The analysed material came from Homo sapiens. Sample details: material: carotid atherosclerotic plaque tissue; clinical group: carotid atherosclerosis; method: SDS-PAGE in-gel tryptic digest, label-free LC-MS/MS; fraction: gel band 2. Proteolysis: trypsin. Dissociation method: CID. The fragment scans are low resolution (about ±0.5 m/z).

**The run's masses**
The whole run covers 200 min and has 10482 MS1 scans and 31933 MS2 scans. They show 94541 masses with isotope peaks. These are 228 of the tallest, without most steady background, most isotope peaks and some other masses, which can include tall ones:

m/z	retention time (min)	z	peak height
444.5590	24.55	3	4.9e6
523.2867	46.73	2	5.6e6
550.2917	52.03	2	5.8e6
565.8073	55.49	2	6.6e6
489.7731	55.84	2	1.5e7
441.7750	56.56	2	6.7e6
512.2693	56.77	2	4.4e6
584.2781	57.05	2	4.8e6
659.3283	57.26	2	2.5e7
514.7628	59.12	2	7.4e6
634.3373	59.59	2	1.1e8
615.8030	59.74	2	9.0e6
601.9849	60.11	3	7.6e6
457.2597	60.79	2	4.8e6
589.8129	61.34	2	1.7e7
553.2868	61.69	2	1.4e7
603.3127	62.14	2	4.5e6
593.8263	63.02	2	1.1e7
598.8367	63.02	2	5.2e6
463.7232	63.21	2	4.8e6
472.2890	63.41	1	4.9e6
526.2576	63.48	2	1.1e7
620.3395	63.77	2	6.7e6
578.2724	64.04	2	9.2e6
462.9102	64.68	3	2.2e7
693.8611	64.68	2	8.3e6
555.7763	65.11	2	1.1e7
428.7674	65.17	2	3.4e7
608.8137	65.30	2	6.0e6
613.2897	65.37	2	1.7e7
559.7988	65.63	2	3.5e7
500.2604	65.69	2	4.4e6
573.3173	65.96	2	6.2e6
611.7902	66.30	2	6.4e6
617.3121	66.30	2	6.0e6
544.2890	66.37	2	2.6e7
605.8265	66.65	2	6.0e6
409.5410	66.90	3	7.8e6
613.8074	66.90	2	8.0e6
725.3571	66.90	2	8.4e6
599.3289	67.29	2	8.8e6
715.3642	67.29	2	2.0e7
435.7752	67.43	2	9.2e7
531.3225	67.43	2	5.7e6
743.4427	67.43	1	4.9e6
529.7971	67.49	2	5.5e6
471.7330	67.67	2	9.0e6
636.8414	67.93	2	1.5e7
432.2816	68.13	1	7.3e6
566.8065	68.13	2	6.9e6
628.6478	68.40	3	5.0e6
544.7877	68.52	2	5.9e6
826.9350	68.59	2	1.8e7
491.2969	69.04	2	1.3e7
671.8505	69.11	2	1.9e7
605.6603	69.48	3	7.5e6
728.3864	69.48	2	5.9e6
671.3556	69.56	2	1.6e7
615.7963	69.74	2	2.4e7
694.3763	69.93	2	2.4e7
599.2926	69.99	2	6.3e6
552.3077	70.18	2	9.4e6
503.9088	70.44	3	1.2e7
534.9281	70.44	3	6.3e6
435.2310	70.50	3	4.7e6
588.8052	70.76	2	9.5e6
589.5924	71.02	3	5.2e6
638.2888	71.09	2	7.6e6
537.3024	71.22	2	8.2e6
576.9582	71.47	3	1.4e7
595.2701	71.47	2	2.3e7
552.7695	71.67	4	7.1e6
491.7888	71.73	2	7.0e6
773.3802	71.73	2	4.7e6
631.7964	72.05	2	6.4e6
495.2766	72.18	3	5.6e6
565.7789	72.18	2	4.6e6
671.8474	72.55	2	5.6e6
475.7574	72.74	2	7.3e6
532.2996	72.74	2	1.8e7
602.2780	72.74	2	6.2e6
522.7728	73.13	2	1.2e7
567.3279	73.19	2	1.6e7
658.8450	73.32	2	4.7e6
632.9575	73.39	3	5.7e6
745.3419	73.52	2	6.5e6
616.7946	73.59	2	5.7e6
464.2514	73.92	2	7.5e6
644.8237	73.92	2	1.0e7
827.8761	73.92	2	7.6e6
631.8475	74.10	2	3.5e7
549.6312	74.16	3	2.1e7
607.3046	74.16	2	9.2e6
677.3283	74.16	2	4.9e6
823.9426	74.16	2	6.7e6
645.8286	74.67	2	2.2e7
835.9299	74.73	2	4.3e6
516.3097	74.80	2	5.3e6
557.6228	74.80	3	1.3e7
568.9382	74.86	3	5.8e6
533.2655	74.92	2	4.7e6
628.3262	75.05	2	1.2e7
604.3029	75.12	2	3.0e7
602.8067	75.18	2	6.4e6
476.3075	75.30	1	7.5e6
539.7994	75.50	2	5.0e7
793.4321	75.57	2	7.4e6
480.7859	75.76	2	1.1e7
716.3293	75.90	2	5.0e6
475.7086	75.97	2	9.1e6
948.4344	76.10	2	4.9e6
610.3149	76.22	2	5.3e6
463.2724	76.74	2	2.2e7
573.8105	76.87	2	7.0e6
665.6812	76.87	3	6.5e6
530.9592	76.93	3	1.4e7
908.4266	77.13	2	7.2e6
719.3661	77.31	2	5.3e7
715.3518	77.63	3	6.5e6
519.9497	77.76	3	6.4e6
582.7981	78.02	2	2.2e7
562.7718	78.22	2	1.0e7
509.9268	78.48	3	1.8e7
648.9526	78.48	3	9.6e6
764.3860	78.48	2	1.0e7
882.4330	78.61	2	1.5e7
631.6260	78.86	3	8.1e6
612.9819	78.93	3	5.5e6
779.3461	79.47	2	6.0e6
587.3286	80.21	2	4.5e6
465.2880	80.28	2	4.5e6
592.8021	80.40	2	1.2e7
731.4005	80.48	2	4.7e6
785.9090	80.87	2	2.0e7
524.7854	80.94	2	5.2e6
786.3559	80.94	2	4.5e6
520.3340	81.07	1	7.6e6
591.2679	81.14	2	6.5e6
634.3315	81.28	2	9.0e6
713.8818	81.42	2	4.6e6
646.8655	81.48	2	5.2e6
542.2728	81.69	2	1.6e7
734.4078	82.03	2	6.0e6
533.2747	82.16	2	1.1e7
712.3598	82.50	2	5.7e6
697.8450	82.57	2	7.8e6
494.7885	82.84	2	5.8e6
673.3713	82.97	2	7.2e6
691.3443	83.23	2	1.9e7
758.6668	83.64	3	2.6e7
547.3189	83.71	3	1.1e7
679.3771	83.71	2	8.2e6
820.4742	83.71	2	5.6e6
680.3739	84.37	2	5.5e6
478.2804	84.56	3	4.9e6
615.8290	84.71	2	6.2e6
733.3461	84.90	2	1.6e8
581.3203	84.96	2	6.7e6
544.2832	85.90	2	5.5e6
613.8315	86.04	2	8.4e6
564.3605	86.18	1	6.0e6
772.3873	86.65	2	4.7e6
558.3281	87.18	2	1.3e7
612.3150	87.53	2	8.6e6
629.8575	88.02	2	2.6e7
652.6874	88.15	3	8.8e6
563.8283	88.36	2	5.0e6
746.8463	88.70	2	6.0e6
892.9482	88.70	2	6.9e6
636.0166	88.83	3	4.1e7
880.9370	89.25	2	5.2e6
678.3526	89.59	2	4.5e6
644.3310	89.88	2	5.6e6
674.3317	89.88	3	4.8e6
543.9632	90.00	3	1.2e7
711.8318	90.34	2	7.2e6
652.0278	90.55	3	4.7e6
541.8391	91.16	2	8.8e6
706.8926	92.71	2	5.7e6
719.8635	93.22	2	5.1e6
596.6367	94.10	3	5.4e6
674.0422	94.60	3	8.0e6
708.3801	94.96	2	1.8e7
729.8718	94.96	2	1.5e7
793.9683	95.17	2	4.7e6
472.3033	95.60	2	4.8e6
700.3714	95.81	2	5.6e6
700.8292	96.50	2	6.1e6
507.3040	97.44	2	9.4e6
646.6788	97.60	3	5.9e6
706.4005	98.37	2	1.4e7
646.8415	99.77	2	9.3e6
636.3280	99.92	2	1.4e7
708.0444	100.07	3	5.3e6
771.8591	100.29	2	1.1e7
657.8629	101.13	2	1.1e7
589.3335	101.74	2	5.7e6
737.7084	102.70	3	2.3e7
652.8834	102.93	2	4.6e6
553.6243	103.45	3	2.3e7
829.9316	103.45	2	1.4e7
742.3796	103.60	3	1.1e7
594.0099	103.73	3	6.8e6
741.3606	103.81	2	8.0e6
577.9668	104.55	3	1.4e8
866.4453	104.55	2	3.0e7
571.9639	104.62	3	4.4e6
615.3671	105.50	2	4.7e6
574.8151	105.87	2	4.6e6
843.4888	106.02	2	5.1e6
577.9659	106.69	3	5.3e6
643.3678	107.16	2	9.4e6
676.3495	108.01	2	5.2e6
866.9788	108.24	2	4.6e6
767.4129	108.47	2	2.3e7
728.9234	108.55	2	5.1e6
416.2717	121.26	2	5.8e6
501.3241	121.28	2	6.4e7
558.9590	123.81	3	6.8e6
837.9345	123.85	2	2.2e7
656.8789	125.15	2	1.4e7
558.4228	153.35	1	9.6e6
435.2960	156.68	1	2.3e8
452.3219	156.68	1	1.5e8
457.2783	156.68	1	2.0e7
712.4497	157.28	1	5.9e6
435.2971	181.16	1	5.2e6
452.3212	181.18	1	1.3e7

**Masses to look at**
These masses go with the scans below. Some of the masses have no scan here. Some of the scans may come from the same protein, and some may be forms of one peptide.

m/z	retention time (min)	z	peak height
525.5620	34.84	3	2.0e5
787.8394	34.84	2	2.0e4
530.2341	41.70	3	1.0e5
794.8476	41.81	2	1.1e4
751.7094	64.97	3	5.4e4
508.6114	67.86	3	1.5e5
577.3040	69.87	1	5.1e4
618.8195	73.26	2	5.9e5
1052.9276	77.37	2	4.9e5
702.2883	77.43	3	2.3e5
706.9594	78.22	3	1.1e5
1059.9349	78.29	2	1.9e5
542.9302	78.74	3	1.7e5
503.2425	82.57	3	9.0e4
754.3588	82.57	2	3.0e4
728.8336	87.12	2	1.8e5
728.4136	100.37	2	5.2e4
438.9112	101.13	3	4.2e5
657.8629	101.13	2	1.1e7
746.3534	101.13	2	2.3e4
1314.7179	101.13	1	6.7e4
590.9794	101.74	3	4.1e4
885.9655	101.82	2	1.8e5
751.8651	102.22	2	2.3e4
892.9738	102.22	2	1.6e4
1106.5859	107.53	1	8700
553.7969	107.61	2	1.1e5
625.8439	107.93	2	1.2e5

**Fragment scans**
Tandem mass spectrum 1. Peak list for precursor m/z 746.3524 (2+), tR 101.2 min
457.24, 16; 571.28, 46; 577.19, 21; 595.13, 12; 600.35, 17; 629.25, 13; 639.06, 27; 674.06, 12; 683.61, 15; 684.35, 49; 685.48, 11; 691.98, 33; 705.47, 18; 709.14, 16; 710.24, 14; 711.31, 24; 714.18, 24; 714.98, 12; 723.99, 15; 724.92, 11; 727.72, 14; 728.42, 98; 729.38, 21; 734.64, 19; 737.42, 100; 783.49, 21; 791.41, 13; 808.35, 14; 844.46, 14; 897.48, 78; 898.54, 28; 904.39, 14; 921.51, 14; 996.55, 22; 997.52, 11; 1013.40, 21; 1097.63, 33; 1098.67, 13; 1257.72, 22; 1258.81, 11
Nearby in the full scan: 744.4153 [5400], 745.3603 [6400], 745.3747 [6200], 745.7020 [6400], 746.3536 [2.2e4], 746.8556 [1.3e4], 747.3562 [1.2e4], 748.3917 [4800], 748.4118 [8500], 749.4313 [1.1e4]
Possible sequences:
#1 M(ox)SC(cam)TVNVLNFYK (0.99)
From: Dedicator of cytokinesis protein 1 (DOCK1, Q14185) (or a close relative)
Fragment matches: 457.24 = y3, 571.28 = y4, 577.19 = b5-H2O, 595.13 = b5, 629.25 = y10++, 684.35 = y5, 685.48 = y5 M+1, 709.14 = b6, 737.42 = prec-H2O++, 783.49 = y6, 808.35 = b7, 897.48 = y7, 898.54 = y7 M+1, 904.39 = b8-NH3, 921.51 = b8, 996.55 = y8, 997.52 = y8 M+1, 1097.63 = y9, 1098.67 = y9 M+1, 1257.72 = y10, 1258.81 = y10 M+1

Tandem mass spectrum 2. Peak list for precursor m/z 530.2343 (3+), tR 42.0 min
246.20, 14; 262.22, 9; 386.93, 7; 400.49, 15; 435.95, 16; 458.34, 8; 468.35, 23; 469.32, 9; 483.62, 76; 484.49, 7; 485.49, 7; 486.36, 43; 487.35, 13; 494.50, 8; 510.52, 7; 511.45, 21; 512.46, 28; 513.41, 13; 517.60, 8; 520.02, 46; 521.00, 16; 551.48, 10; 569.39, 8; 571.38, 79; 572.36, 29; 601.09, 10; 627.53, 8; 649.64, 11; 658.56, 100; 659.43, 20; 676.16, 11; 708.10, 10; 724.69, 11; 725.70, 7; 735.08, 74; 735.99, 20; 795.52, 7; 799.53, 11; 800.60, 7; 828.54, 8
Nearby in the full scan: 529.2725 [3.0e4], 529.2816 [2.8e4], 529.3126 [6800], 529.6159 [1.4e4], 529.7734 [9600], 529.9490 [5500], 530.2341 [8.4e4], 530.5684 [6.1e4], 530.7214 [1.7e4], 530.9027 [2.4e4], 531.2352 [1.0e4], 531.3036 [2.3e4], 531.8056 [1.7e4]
Possible sequences:
#1 C(pam)VDVNEC(cam)ETGVHR (0.75)
#2 other (0.25)
From: Fibulin-2 (FBLN2, P98095), if the peptide is right
Fragment matches: 246.20 = a2, 468.35 = y4, 469.32 = y4 M+1, 494.50 = y8++, 551.48 = y9++, 569.39 = y5, 601.09 = y10++, 658.56 = y11++, 708.10 = y12++ or b12++

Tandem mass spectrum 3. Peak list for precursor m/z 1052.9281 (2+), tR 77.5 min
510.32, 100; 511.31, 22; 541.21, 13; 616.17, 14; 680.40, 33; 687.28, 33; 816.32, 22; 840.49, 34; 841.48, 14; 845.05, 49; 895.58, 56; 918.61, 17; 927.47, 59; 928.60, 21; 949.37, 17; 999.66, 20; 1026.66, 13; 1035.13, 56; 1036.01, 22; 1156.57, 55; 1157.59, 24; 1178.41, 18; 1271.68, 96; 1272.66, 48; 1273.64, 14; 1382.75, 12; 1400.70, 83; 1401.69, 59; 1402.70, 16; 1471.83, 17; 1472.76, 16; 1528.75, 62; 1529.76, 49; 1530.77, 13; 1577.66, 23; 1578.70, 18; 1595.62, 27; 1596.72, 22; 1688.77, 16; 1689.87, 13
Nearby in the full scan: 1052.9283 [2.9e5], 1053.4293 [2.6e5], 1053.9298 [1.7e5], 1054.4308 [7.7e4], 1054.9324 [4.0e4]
Possible sequences:
#1 EGETC(cam)GAEDNDSC(cam)GISLYK (0.99)
From: Fibulin-2 (FBLN2, P98095)
Fragment matches: 510.32 = y4, 511.31 = y4 M+1, 616.17 = b6-H2O, 680.40 = y6, 687.28 = b7-H2O, 816.32 = b8-H2O, 840.49 = y7, 841.48 = y7 M+1, 845.05 = y15++, 895.58 = y16++, 927.47 = y8, 928.60 = y8 M+1, 949.37 = b9, 1156.57 = y10, 1157.59 = y10 M+1, 1178.41 = b11, 1271.68 = y11, 1272.66 = y11 M+1, 1400.70 = y12, 1401.69 = y12 M+1, 1471.83 = y13, 1472.76 = y13 M+1, 1528.75 = y14, 1529.76 = y14 M+1, 1577.66 = b15-H2O, 1578.70 = b15-H2O M+1, 1595.62 = b15, 1596.72 = b15 M+1, 1688.77 = y15, 1689.87 = y15 M+1

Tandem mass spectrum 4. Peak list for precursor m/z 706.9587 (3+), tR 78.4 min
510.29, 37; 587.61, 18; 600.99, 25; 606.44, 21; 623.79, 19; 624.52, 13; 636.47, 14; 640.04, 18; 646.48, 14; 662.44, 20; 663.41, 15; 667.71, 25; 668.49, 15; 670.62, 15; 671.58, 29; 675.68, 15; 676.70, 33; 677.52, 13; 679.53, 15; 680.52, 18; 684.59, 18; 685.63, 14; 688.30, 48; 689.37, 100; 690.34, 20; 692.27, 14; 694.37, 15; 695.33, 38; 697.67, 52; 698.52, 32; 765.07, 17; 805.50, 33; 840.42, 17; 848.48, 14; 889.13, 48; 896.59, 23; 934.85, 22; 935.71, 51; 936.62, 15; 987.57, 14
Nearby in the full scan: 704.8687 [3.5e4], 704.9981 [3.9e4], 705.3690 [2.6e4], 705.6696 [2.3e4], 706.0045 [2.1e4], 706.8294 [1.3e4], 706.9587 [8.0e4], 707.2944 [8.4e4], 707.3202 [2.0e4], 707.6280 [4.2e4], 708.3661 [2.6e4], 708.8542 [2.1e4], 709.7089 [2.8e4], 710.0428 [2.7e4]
Possible sequences:
#1 EGETC(pam)GAEDNDSC(cam)GISLYK (0.35)
#2 other (0.65)
From: Fibulin-2 (FBLN2, P98095), if the peptide is right
Fragment matches: 510.29 = y4, 606.44 = y5-NH3, 636.47 = y11++, 662.44 = y6-H2O, 680.52 = y6, 765.07 = y14++, 805.50 = b15++, 840.42 = y7, 848.48 = b8, 896.59 = b17-H2O++

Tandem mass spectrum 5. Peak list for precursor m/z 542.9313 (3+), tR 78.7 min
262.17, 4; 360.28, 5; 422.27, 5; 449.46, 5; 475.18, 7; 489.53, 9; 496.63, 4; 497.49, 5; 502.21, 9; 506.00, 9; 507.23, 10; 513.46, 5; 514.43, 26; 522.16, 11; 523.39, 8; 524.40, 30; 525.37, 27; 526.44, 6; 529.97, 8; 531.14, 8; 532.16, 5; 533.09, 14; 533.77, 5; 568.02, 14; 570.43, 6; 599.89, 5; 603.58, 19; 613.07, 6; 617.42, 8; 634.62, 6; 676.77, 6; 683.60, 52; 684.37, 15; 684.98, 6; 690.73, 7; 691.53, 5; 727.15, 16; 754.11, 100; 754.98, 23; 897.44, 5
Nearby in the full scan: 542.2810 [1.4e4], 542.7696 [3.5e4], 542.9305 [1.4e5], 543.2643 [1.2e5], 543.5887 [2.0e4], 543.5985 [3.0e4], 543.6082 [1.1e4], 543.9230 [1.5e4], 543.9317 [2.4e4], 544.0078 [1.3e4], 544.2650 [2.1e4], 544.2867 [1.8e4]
Possible sequences:
#1 C(pam)SC(cam)ASGFLLAADGKR (0.75)
#2 other (0.25)
From: Fibulin-2 (FBLN2, P98095), if the peptide is right
Fragment matches: 262.17 = b2, 360.28 = y3, 449.46 = b8++, 506.00 = b9++, 524.40 = y10++, 568.02 = y11++ or b11-H2O++, 603.58 = y12++, 617.42 = y6, 683.60 = y13++, 727.15 = y14++ or b14++, 897.44 = b8

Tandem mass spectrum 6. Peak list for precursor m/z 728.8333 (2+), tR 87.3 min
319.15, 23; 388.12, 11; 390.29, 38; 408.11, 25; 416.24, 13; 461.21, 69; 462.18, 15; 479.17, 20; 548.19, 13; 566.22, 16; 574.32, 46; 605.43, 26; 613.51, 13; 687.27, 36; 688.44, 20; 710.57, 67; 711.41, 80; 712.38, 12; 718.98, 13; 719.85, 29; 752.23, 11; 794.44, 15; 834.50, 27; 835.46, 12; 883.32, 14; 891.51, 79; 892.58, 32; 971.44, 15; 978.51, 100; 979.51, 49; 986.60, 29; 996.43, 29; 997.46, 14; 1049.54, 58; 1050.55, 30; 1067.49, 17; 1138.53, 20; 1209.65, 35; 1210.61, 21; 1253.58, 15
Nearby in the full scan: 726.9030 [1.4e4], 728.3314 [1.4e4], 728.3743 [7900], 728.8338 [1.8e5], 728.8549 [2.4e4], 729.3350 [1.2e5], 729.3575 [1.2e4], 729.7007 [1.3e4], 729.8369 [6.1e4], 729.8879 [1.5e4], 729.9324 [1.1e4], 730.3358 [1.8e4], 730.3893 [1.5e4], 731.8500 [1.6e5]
Possible sequences:
#1 C(cam)SC(cam)ASGFLLAADGK (0.99)
From: Fibulin-2 (FBLN2, P98095)
Fragment matches: 319.15 = y3, 390.29 = y4, 408.11 = b3, 461.21 = y5, 462.18 = y5 M+1, 479.17 = b4, 548.19 = b5-H2O, 566.22 = b5, 574.32 = y6, 605.43 = y12++, 687.27 = y7, 688.44 = y7 M+1, 719.85 = prec-H2O++, 752.23 = b7-H2O, 834.50 = y8, 835.46 = y8 M+1, 883.32 = b8, 891.51 = y9, 892.58 = y9 M+1, 978.51 = y10, 979.51 = y10 M+1, 996.43 = b9, 997.46 = b9 M+1, 1049.54 = y11, 1050.55 = y11 M+1, 1067.49 = b10, 1138.53 = b11, 1209.65 = y12, 1210.61 = y12 M+1, 1253.58 = b12

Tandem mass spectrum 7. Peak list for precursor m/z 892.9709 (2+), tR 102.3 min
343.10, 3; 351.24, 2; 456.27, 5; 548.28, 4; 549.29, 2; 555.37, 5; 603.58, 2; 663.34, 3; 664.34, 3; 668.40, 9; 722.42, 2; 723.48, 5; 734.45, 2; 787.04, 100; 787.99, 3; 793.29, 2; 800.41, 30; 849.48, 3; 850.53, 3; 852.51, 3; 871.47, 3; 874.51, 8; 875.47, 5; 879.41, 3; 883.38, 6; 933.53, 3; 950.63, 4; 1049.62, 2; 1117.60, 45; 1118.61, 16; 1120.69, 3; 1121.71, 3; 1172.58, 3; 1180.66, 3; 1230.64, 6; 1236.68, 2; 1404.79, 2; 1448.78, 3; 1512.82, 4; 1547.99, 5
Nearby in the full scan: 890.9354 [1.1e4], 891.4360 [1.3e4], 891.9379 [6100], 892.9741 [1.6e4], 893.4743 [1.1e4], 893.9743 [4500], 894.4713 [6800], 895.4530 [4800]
Possible sequences:
#1 VIPAC(pam)LPSPNYVVADR (0.40)
#2 other (0.60)
From: Plasminogen (PLG, P00747), if the peptide is right
Fragment matches: 343.10 = y3-H2O, 555.37 = b5, 668.40 = b6, 722.42 = y6, 787.04 = y14++, 852.51 = b8, 933.53 = y8, 1117.60 = y10, 1118.61 = y10 M+1, 1230.64 = y11, 1404.79 = y12

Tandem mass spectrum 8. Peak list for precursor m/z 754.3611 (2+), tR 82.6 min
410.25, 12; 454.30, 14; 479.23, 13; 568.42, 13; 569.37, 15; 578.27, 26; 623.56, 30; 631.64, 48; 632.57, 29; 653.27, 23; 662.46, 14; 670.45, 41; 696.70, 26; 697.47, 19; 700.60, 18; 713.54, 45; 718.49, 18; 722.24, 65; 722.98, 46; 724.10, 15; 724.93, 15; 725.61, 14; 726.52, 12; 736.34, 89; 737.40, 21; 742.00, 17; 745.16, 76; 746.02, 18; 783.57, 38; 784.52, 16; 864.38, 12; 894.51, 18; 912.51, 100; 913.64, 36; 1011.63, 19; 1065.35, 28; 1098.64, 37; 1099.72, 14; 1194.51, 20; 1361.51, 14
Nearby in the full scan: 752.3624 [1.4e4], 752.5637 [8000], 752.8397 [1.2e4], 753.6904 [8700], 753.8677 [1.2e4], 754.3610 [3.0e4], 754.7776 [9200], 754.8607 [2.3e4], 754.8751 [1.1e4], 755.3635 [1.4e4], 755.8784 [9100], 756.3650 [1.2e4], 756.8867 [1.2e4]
Possible sequences:
#1 DFM(ox)SVELTDGHIK (0.99)
From: Laminin subunit alpha-2 (LAMA2, P24043)
Fragment matches: 410.25 = b3, 454.30 = y4, 479.23 = b4-H2O, 569.37 = y5, 578.27 = b5-H2O, 623.56 = y11++, 670.45 = y6, 745.16 = prec-H2O++, 783.57 = y7, 784.52 = y7 M+1, 894.51 = y8-H2O, 912.51 = y8, 913.64 = y8 M+1, 1011.63 = y9, 1098.64 = y10, 1099.72 = y10 M+1

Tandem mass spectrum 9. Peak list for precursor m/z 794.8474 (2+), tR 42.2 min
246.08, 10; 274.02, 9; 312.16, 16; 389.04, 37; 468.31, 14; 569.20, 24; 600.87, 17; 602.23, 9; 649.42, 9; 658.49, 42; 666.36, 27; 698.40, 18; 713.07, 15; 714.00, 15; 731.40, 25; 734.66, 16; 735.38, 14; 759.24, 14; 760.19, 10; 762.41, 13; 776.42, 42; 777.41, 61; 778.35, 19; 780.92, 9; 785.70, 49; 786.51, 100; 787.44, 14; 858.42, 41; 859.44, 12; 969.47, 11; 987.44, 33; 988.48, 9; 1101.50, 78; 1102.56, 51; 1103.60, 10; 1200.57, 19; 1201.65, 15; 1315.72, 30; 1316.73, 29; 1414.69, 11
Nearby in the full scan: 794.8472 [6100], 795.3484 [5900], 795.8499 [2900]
Possible sequences:
#1 C(pam)VDVNEC(cam)ETGVHR (0.70)
#2 other (0.30)
From: Fibulin-2 (FBLN2, P98095), if the peptide is right
Fragment matches: 246.08 = a2, 274.02 = b2, 312.16 = y2, 389.04 = b3, 468.31 = y4, 569.20 = y5, 600.87 = y10++, 602.23 = b5, 649.42 = y11-H2O++, 658.49 = y11++, 698.40 = y6, 731.40 = b6, 785.70 = prec-H2O++, 858.42 = y7, 859.44 = y7 M+1, 969.47 = y8-H2O, 987.44 = y8, 988.48 = y8 M+1, 1101.50 = y9, 1102.56 = y9 M+1, 1200.57 = y10, 1201.65 = y10 M+1, 1315.72 = y11, 1316.73 = y11 M+1, 1414.69 = y12

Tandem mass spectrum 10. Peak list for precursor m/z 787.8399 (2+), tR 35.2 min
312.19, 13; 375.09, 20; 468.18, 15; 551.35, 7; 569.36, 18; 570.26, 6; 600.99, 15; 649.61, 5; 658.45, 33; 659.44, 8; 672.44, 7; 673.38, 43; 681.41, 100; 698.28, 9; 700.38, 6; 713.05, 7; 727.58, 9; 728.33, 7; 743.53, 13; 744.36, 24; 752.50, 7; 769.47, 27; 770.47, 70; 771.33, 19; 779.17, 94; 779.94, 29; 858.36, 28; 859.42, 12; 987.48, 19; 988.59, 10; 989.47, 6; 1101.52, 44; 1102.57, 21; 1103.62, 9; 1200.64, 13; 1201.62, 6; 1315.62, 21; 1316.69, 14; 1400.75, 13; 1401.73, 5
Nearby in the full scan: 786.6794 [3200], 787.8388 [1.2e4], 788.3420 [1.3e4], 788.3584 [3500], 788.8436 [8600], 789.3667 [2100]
Possible sequences:
#1 C(cam)VDVNEC(cam)ETGVHR (0.99)
From: Fibulin-2 (FBLN2, P98095)
Fragment matches: 312.19 = y2, 375.09 = b3, 468.18 = y4, 569.36 = y5, 600.99 = y10++, 658.45 = y11++, 681.41 = y6-NH3, 698.28 = y6, 700.38 = b6-NH3, 779.17 = prec-H2O++, 858.36 = y7, 859.42 = y7 M+1, 987.48 = y8, 988.59 = y8 M+1, 1101.52 = y9, 1102.57 = y9 M+1, 1200.64 = y10, 1201.62 = y10 M+1, 1315.62 = y11, 1316.69 = y11 M+1

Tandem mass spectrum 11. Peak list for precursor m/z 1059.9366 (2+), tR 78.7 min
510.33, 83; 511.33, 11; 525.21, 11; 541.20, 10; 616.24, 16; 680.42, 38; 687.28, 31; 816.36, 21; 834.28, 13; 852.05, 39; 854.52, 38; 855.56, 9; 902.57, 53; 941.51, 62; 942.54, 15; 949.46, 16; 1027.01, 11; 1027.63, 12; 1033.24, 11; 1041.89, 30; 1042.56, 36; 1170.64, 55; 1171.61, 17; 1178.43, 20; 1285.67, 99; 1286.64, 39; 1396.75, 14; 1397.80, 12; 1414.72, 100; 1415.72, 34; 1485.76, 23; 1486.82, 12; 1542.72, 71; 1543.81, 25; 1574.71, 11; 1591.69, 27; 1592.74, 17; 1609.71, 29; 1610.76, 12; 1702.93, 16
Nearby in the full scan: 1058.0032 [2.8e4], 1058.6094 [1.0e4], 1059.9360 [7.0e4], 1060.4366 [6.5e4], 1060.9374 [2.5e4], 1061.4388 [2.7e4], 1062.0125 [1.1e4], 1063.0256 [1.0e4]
Compared with scan 3, the neutral mass is about 14.02 Da heavier. Recurring here: scan 3's b9, b11, y4 and y6. Shifted by that mass: scan 3's b15 to 1609.71, y7 to 854.52, y8 to 941.51, y10 to 1170.64, y11 to 1285.67.
Possible sequences:
#1 EGETC(cam)GAEDNDSC(pam)GISLYK (0.90)
From: Fibulin-2 (FBLN2, P98095)
Fragment matches: 510.33 = y4, 511.33 = y4 M+1, 616.24 = b6-H2O, 680.42 = y6, 687.28 = b7-H2O, 816.36 = b8-H2O, 834.28 = b8, 852.05 = y15++, 854.52 = y7, 855.56 = y7 M+1, 902.57 = y16++, 941.51 = y8, 942.54 = y8 M+1, 949.46 = b9, 1170.64 = y10, 1171.61 = y10 M+1, 1178.43 = b11, 1285.67 = y11, 1286.64 = y11 M+1, 1396.75 = y12-H2O, 1397.80 = y12-H2O M+1, 1414.72 = y12, 1415.72 = y12 M+1, 1485.76 = y13, 1486.82 = y13 M+1, 1542.72 = y14, 1543.81 = y14 M+1, 1591.69 = b15-H2O, 1592.74 = b15-H2O M+1, 1609.71 = b15, 1610.76 = b15 M+1, 1702.93 = y15

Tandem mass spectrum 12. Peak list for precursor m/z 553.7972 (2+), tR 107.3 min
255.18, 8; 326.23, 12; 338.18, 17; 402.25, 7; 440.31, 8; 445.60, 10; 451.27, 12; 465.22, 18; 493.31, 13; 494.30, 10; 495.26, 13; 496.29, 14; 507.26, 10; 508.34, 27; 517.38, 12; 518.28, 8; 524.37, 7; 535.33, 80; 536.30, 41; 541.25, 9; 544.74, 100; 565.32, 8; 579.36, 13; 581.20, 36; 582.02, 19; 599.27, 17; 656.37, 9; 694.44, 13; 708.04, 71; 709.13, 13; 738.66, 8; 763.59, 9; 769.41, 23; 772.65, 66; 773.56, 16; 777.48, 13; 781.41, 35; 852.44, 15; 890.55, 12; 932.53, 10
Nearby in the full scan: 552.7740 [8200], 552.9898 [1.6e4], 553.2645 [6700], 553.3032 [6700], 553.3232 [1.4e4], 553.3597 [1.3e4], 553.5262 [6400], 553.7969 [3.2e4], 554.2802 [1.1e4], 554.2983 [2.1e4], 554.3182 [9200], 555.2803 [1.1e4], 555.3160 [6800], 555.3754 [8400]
Possible sequences:
#1 (fo)-LLASDAGLYR (0.85)
#2 other (0.15)
From: Versican core protein (VCAN, P13611)
Fragment matches: 255.18 = b2, 326.23 = b3, 338.18 = y2, 451.27 = y3, 508.34 = y4, 544.74 = prec-H2O++, 579.36 = y5, 599.27 = b6, 656.37 = b7, 694.44 = y6, 769.41 = b8, 781.41 = y7, 852.44 = y8, 932.53 = b9

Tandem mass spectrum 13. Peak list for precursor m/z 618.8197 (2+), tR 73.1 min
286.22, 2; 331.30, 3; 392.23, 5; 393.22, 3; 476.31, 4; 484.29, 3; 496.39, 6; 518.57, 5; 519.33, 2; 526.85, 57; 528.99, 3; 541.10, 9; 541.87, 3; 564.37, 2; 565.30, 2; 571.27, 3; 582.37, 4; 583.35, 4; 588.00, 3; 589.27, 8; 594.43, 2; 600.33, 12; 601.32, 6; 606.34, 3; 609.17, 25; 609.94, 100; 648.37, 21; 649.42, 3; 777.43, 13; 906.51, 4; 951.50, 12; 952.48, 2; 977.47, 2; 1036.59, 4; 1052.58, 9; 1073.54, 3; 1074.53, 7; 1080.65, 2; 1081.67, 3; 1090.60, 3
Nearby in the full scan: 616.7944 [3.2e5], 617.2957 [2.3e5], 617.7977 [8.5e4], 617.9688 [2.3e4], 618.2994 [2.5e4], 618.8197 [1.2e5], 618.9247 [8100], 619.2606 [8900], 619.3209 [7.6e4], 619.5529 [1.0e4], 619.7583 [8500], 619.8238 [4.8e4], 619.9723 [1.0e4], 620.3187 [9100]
Possible sequences:
#1 ALTC(pam)EPGYALK (0.90)
From: Fibulin-2 (FBLN2, P98095)
Fragment matches: 286.22 = b3, 331.30 = y3, 526.85 = y9++, 571.27 = b5-H2O, 583.35 = y10++, 589.27 = b5, 609.94 = prec-H2O++, 648.37 = y6, 649.42 = y6 M+1, 777.43 = y7, 906.51 = b8, 951.50 = y8, 952.48 = y8 M+1, 977.47 = b9, 1052.58 = y9, 1090.60 = b10

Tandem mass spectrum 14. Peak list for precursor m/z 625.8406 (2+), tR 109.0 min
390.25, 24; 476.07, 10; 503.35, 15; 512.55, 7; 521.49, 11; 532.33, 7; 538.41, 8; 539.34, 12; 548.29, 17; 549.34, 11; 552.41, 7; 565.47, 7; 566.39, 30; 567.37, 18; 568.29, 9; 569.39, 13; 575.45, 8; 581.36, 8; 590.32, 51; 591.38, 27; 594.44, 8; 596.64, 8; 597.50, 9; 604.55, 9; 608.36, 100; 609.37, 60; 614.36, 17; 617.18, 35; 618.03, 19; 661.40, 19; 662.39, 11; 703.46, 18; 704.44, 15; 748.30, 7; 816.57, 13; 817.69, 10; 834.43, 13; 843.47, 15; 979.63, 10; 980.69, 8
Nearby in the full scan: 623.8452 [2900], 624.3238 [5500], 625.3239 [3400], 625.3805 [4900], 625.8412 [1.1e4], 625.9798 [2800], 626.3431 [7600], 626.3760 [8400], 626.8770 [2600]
Possible sequences:
#1 N(deam)GVYLLSLSQR (0.99)
From: GRIP and coiled-coil domain-containing protein 2 (GCC2, Q8IWJ2)
Fragment matches: 390.25 = y3, 503.35 = y4, 548.29 = b5, 590.32 = y5, 617.18 = prec-H2O++, 661.40 = b6, 703.46 = y6, 748.30 = b7, 816.57 = y7, 843.47 = b8-H2O, 979.63 = y8

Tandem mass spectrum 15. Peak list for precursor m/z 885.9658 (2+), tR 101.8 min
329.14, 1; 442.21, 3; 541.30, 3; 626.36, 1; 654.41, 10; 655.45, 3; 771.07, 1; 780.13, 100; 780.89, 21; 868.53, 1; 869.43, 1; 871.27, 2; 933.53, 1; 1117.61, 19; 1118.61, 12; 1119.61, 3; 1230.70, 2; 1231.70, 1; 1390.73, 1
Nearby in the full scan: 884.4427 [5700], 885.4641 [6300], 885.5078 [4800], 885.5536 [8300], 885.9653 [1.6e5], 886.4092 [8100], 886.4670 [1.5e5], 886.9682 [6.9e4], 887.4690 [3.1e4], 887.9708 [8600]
Possible sequences:
#1 VIPAC(cam)LPSPNYVVADR (0.90)
From: Plasminogen (PLG, P00747)
Fragment matches: 442.21 = y4-H2O, 541.30 = b5, 654.41 = b6, 655.45 = b6 M+1, 780.13 = y14++, 933.53 = y8, 1117.61 = y10, 1118.61 = y10 M+1, 1230.70 = y11, 1231.70 = y11 M+1, 1390.73 = y12

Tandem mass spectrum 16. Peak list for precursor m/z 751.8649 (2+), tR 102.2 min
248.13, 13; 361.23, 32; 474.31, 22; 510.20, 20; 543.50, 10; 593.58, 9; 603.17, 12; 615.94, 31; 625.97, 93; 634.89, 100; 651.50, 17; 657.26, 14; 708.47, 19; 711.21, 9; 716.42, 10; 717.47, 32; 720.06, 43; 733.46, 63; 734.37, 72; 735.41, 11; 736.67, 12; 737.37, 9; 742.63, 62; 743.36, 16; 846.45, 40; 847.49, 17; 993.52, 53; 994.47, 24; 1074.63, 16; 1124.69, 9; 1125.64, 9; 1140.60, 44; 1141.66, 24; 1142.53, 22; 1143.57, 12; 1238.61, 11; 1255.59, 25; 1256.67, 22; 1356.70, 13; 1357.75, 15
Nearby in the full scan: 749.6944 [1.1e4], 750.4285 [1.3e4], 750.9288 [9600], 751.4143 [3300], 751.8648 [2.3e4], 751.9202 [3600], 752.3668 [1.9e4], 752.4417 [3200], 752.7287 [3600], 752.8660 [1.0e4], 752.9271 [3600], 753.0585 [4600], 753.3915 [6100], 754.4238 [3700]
Possible sequences:
#1 SFQM(ox)FENEIITK (0.99)
From: Dedicator of cytokinesis protein 1 (DOCK1, Q14185)
Fragment matches: 248.13 = y2, 361.23 = y3, 474.31 = y4, 510.20 = b4, 625.97 = y10-H2O++, 634.89 = y10++, 657.26 = b5, 708.47 = y11++, 717.47 = y6, 742.63 = prec-H2O++, 846.45 = y7, 847.49 = y7 M+1, 993.52 = y8, 994.47 = y8 M+1, 1140.60 = y9, 1141.66 = y9 M+1, 1238.61 = b10-NH3, 1255.59 = b10, 1256.67 = b10 M+1, 1356.70 = b11

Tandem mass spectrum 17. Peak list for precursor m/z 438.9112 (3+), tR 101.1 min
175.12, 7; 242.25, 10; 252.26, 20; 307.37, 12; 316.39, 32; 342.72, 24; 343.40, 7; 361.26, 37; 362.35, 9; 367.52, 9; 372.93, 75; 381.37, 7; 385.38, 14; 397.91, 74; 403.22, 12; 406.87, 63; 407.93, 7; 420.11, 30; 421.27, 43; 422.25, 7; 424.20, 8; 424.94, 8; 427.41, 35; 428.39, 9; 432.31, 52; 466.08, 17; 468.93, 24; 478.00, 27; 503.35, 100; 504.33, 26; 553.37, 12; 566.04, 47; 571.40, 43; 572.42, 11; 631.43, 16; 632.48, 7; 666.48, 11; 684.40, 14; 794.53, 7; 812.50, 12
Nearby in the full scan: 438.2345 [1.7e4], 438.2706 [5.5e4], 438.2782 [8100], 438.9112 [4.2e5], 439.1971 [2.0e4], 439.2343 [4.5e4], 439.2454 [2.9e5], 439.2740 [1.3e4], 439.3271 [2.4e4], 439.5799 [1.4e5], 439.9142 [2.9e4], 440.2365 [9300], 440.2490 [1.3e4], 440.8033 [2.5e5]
Possible sequences:
#1 LATVGELQAAWR (0.99)
From: Versican core protein (VCAN, P13611)
Fragment matches: 175.12 = y1, 252.26 = y4++, 316.39 = y5++, 342.72 = b7++, 361.26 = y2, 362.35 = y2 M+1, 372.93 = y6++, 385.38 = b4, 397.91 = b8-H2O++, 406.87 = b8++, 432.31 = y3, 466.08 = y8++, 468.93 = b10-H2O++, 478.00 = b10++, 503.35 = y4, 504.33 = y4 M+1, 553.37 = b6-H2O, 566.04 = y10++, 571.40 = b6, 572.42 = b6 M+1, 631.43 = y5, 632.48 = y5 M+1, 666.48 = b7-H2O, 684.40 = b7, 794.53 = b8-H2O, 812.50 = b8

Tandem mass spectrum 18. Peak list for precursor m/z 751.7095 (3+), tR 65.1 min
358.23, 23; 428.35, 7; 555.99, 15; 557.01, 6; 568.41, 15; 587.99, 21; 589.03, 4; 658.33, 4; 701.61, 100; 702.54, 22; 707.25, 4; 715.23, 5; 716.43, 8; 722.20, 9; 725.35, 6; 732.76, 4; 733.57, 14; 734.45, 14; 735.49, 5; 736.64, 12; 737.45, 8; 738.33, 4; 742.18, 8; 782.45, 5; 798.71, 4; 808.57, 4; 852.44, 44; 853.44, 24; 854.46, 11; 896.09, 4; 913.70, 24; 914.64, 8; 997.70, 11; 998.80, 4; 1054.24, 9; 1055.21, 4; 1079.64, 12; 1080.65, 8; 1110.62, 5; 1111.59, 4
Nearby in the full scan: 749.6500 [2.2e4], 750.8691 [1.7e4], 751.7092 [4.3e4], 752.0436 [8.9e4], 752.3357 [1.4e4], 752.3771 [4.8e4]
Possible sequences:
#1 TC(pam)RPEGHPPQPEAPQEPALK (0.70)
#2 other (0.30)
From: Fibulin-2 (FBLN2, P98095), if the peptide is right
Fragment matches: 358.23 = b6++, 428.35 = y4, 587.99 = b10++, 658.33 = b5, 701.61 = y13++, 715.23 = b6, 736.64 = b13++, 782.45 = y7, 798.71 = y15++, 852.44 = b7, 913.70 = b16++, 997.70 = b18++, 1054.24 = b19++, 1079.64 = y10, 1080.65 = y10 M+1

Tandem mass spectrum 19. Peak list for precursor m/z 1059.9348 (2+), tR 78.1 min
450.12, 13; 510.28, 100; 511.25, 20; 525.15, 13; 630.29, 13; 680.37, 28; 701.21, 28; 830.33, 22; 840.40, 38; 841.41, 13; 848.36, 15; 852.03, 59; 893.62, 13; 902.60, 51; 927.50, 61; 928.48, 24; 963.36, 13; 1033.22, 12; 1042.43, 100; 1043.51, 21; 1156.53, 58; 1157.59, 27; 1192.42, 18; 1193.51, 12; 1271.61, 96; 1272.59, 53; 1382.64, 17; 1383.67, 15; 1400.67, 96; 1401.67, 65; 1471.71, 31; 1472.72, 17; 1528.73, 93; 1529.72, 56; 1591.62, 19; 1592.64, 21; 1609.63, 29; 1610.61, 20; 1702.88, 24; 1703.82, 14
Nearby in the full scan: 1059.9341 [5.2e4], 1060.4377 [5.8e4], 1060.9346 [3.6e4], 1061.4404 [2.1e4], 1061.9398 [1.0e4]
The same precursor as scan 11. A modification may sit on another residue here, which would move the fragments between the two sites. The peaks in common include that scan's b15, y4, y6, y15, y15++ and y16++.
Possible sequences:
#1 EGETC(pam)GAEDNDSC(cam)GISLYK (0.90)
From: Fibulin-2 (FBLN2, P98095)
Fragment matches: 510.28 = y4, 511.25 = y4 M+1, 630.29 = b6-H2O, 680.37 = y6, 701.21 = b7-H2O, 830.33 = b8-H2O, 840.40 = y7, 841.41 = y7 M+1, 848.36 = b8, 852.03 = y15++, 893.62 = y16-H2O++, 902.60 = y16++, 927.50 = y8, 928.48 = y8 M+1, 963.36 = b9, 1042.43 = y9, 1043.51 = y9 M+1, 1156.53 = y10, 1157.59 = y10 M+1, 1192.42 = b11, 1193.51 = b11 M+1, 1271.61 = y11, 1272.59 = y11 M+1, 1382.64 = y12-H2O, 1383.67 = y12-H2O M+1, 1400.67 = y12, 1401.67 = y12 M+1, 1471.71 = y13, 1472.72 = y13 M+1, 1528.73 = y14, 1529.72 = y14 M+1, 1591.62 = b15-H2O, 1592.64 = b15-NH3, 1609.63 = b15, 1610.61 = b15 M+1, 1702.88 = y15, 1703.82 = y15 M+1

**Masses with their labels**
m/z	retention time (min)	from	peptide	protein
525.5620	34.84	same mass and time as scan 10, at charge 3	C(cam)VDVNEC(cam)ETGVHR	FBLN2
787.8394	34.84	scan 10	C(cam)VDVNEC(cam)ETGVHR	FBLN2
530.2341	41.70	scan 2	C(pam)VDVNEC(cam)ETGVHR (uncertain)	FBLN2, if the peptide is right
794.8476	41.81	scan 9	C(pam)VDVNEC(cam)ETGVHR (uncertain)	FBLN2, if the peptide is right
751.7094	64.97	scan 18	TC(pam)RPEGHPPQPEAPQEPALK (uncertain)	FBLN2, if the peptide is right
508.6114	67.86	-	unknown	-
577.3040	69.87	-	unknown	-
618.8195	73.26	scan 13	ALTC(pam)EPGYALK	FBLN2
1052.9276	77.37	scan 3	EGETC(cam)GAEDNDSC(cam)GISLYK	FBLN2
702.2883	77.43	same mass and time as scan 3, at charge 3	EGETC(cam)GAEDNDSC(cam)GISLYK	FBLN2
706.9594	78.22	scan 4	EGETC(pam)GAEDNDSC(cam)GISLYK (only a guess)	FBLN2, if the peptide is right
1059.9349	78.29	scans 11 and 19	EGETC(pam)GAEDNDSC(cam)GISLYK	FBLN2
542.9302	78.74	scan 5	C(pam)SC(cam)ASGFLLAADGKR (uncertain)	FBLN2, if the peptide is right
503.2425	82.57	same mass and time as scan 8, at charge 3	DFM(ox)SVELTDGHIK	LAMA2
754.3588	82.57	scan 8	DFM(ox)SVELTDGHIK	LAMA2
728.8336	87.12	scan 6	C(cam)SC(cam)ASGFLLAADGK	FBLN2
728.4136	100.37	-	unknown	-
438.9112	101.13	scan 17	LATVGELQAAWR	VCAN
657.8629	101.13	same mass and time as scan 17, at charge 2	LATVGELQAAWR	VCAN
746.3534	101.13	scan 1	M(ox)SC(cam)TVNVLNFYK	DOCK1 (or a close relative)
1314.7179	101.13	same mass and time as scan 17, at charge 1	LATVGELQAAWR	VCAN
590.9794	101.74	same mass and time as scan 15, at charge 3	VIPAC(cam)LPSPNYVVADR	PLG
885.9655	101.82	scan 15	VIPAC(cam)LPSPNYVVADR	PLG
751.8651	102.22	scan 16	SFQM(ox)FENEIITK	DOCK1
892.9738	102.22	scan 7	VIPAC(pam)LPSPNYVVADR (only a guess)	PLG, if the peptide is right
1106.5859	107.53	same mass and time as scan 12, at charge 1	(fo)-LLASDAGLYR	VCAN
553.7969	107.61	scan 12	(fo)-LLASDAGLYR	VCAN
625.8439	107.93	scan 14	N(deam)GVYLLSLSQR	GCC2

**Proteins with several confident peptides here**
- Scans 1 and 16: 2 peptides of Dedicator of cytokinesis protein 1 (DOCK1, Q14185). These scans cover residues 1120-1131 and 1197-1208 of its 1865 residues. 1 of the peptides could also come from a close relative.
- Scans 3, 6, 10, 11, 13 and 19: 4 peptides of Fibulin-2 (FBLN2, P98095). These scans cover residues 498-516, 748-758, 856-868 and 926-939 of its 1184 residues. Scans 2, 4, 5, 9 and 18 may belong here too.
- Scans 12 and 17: 2 peptides of Versican core protein (VCAN, P13611). These scans cover residues 120-129 and 277-288 of its 3396 residues.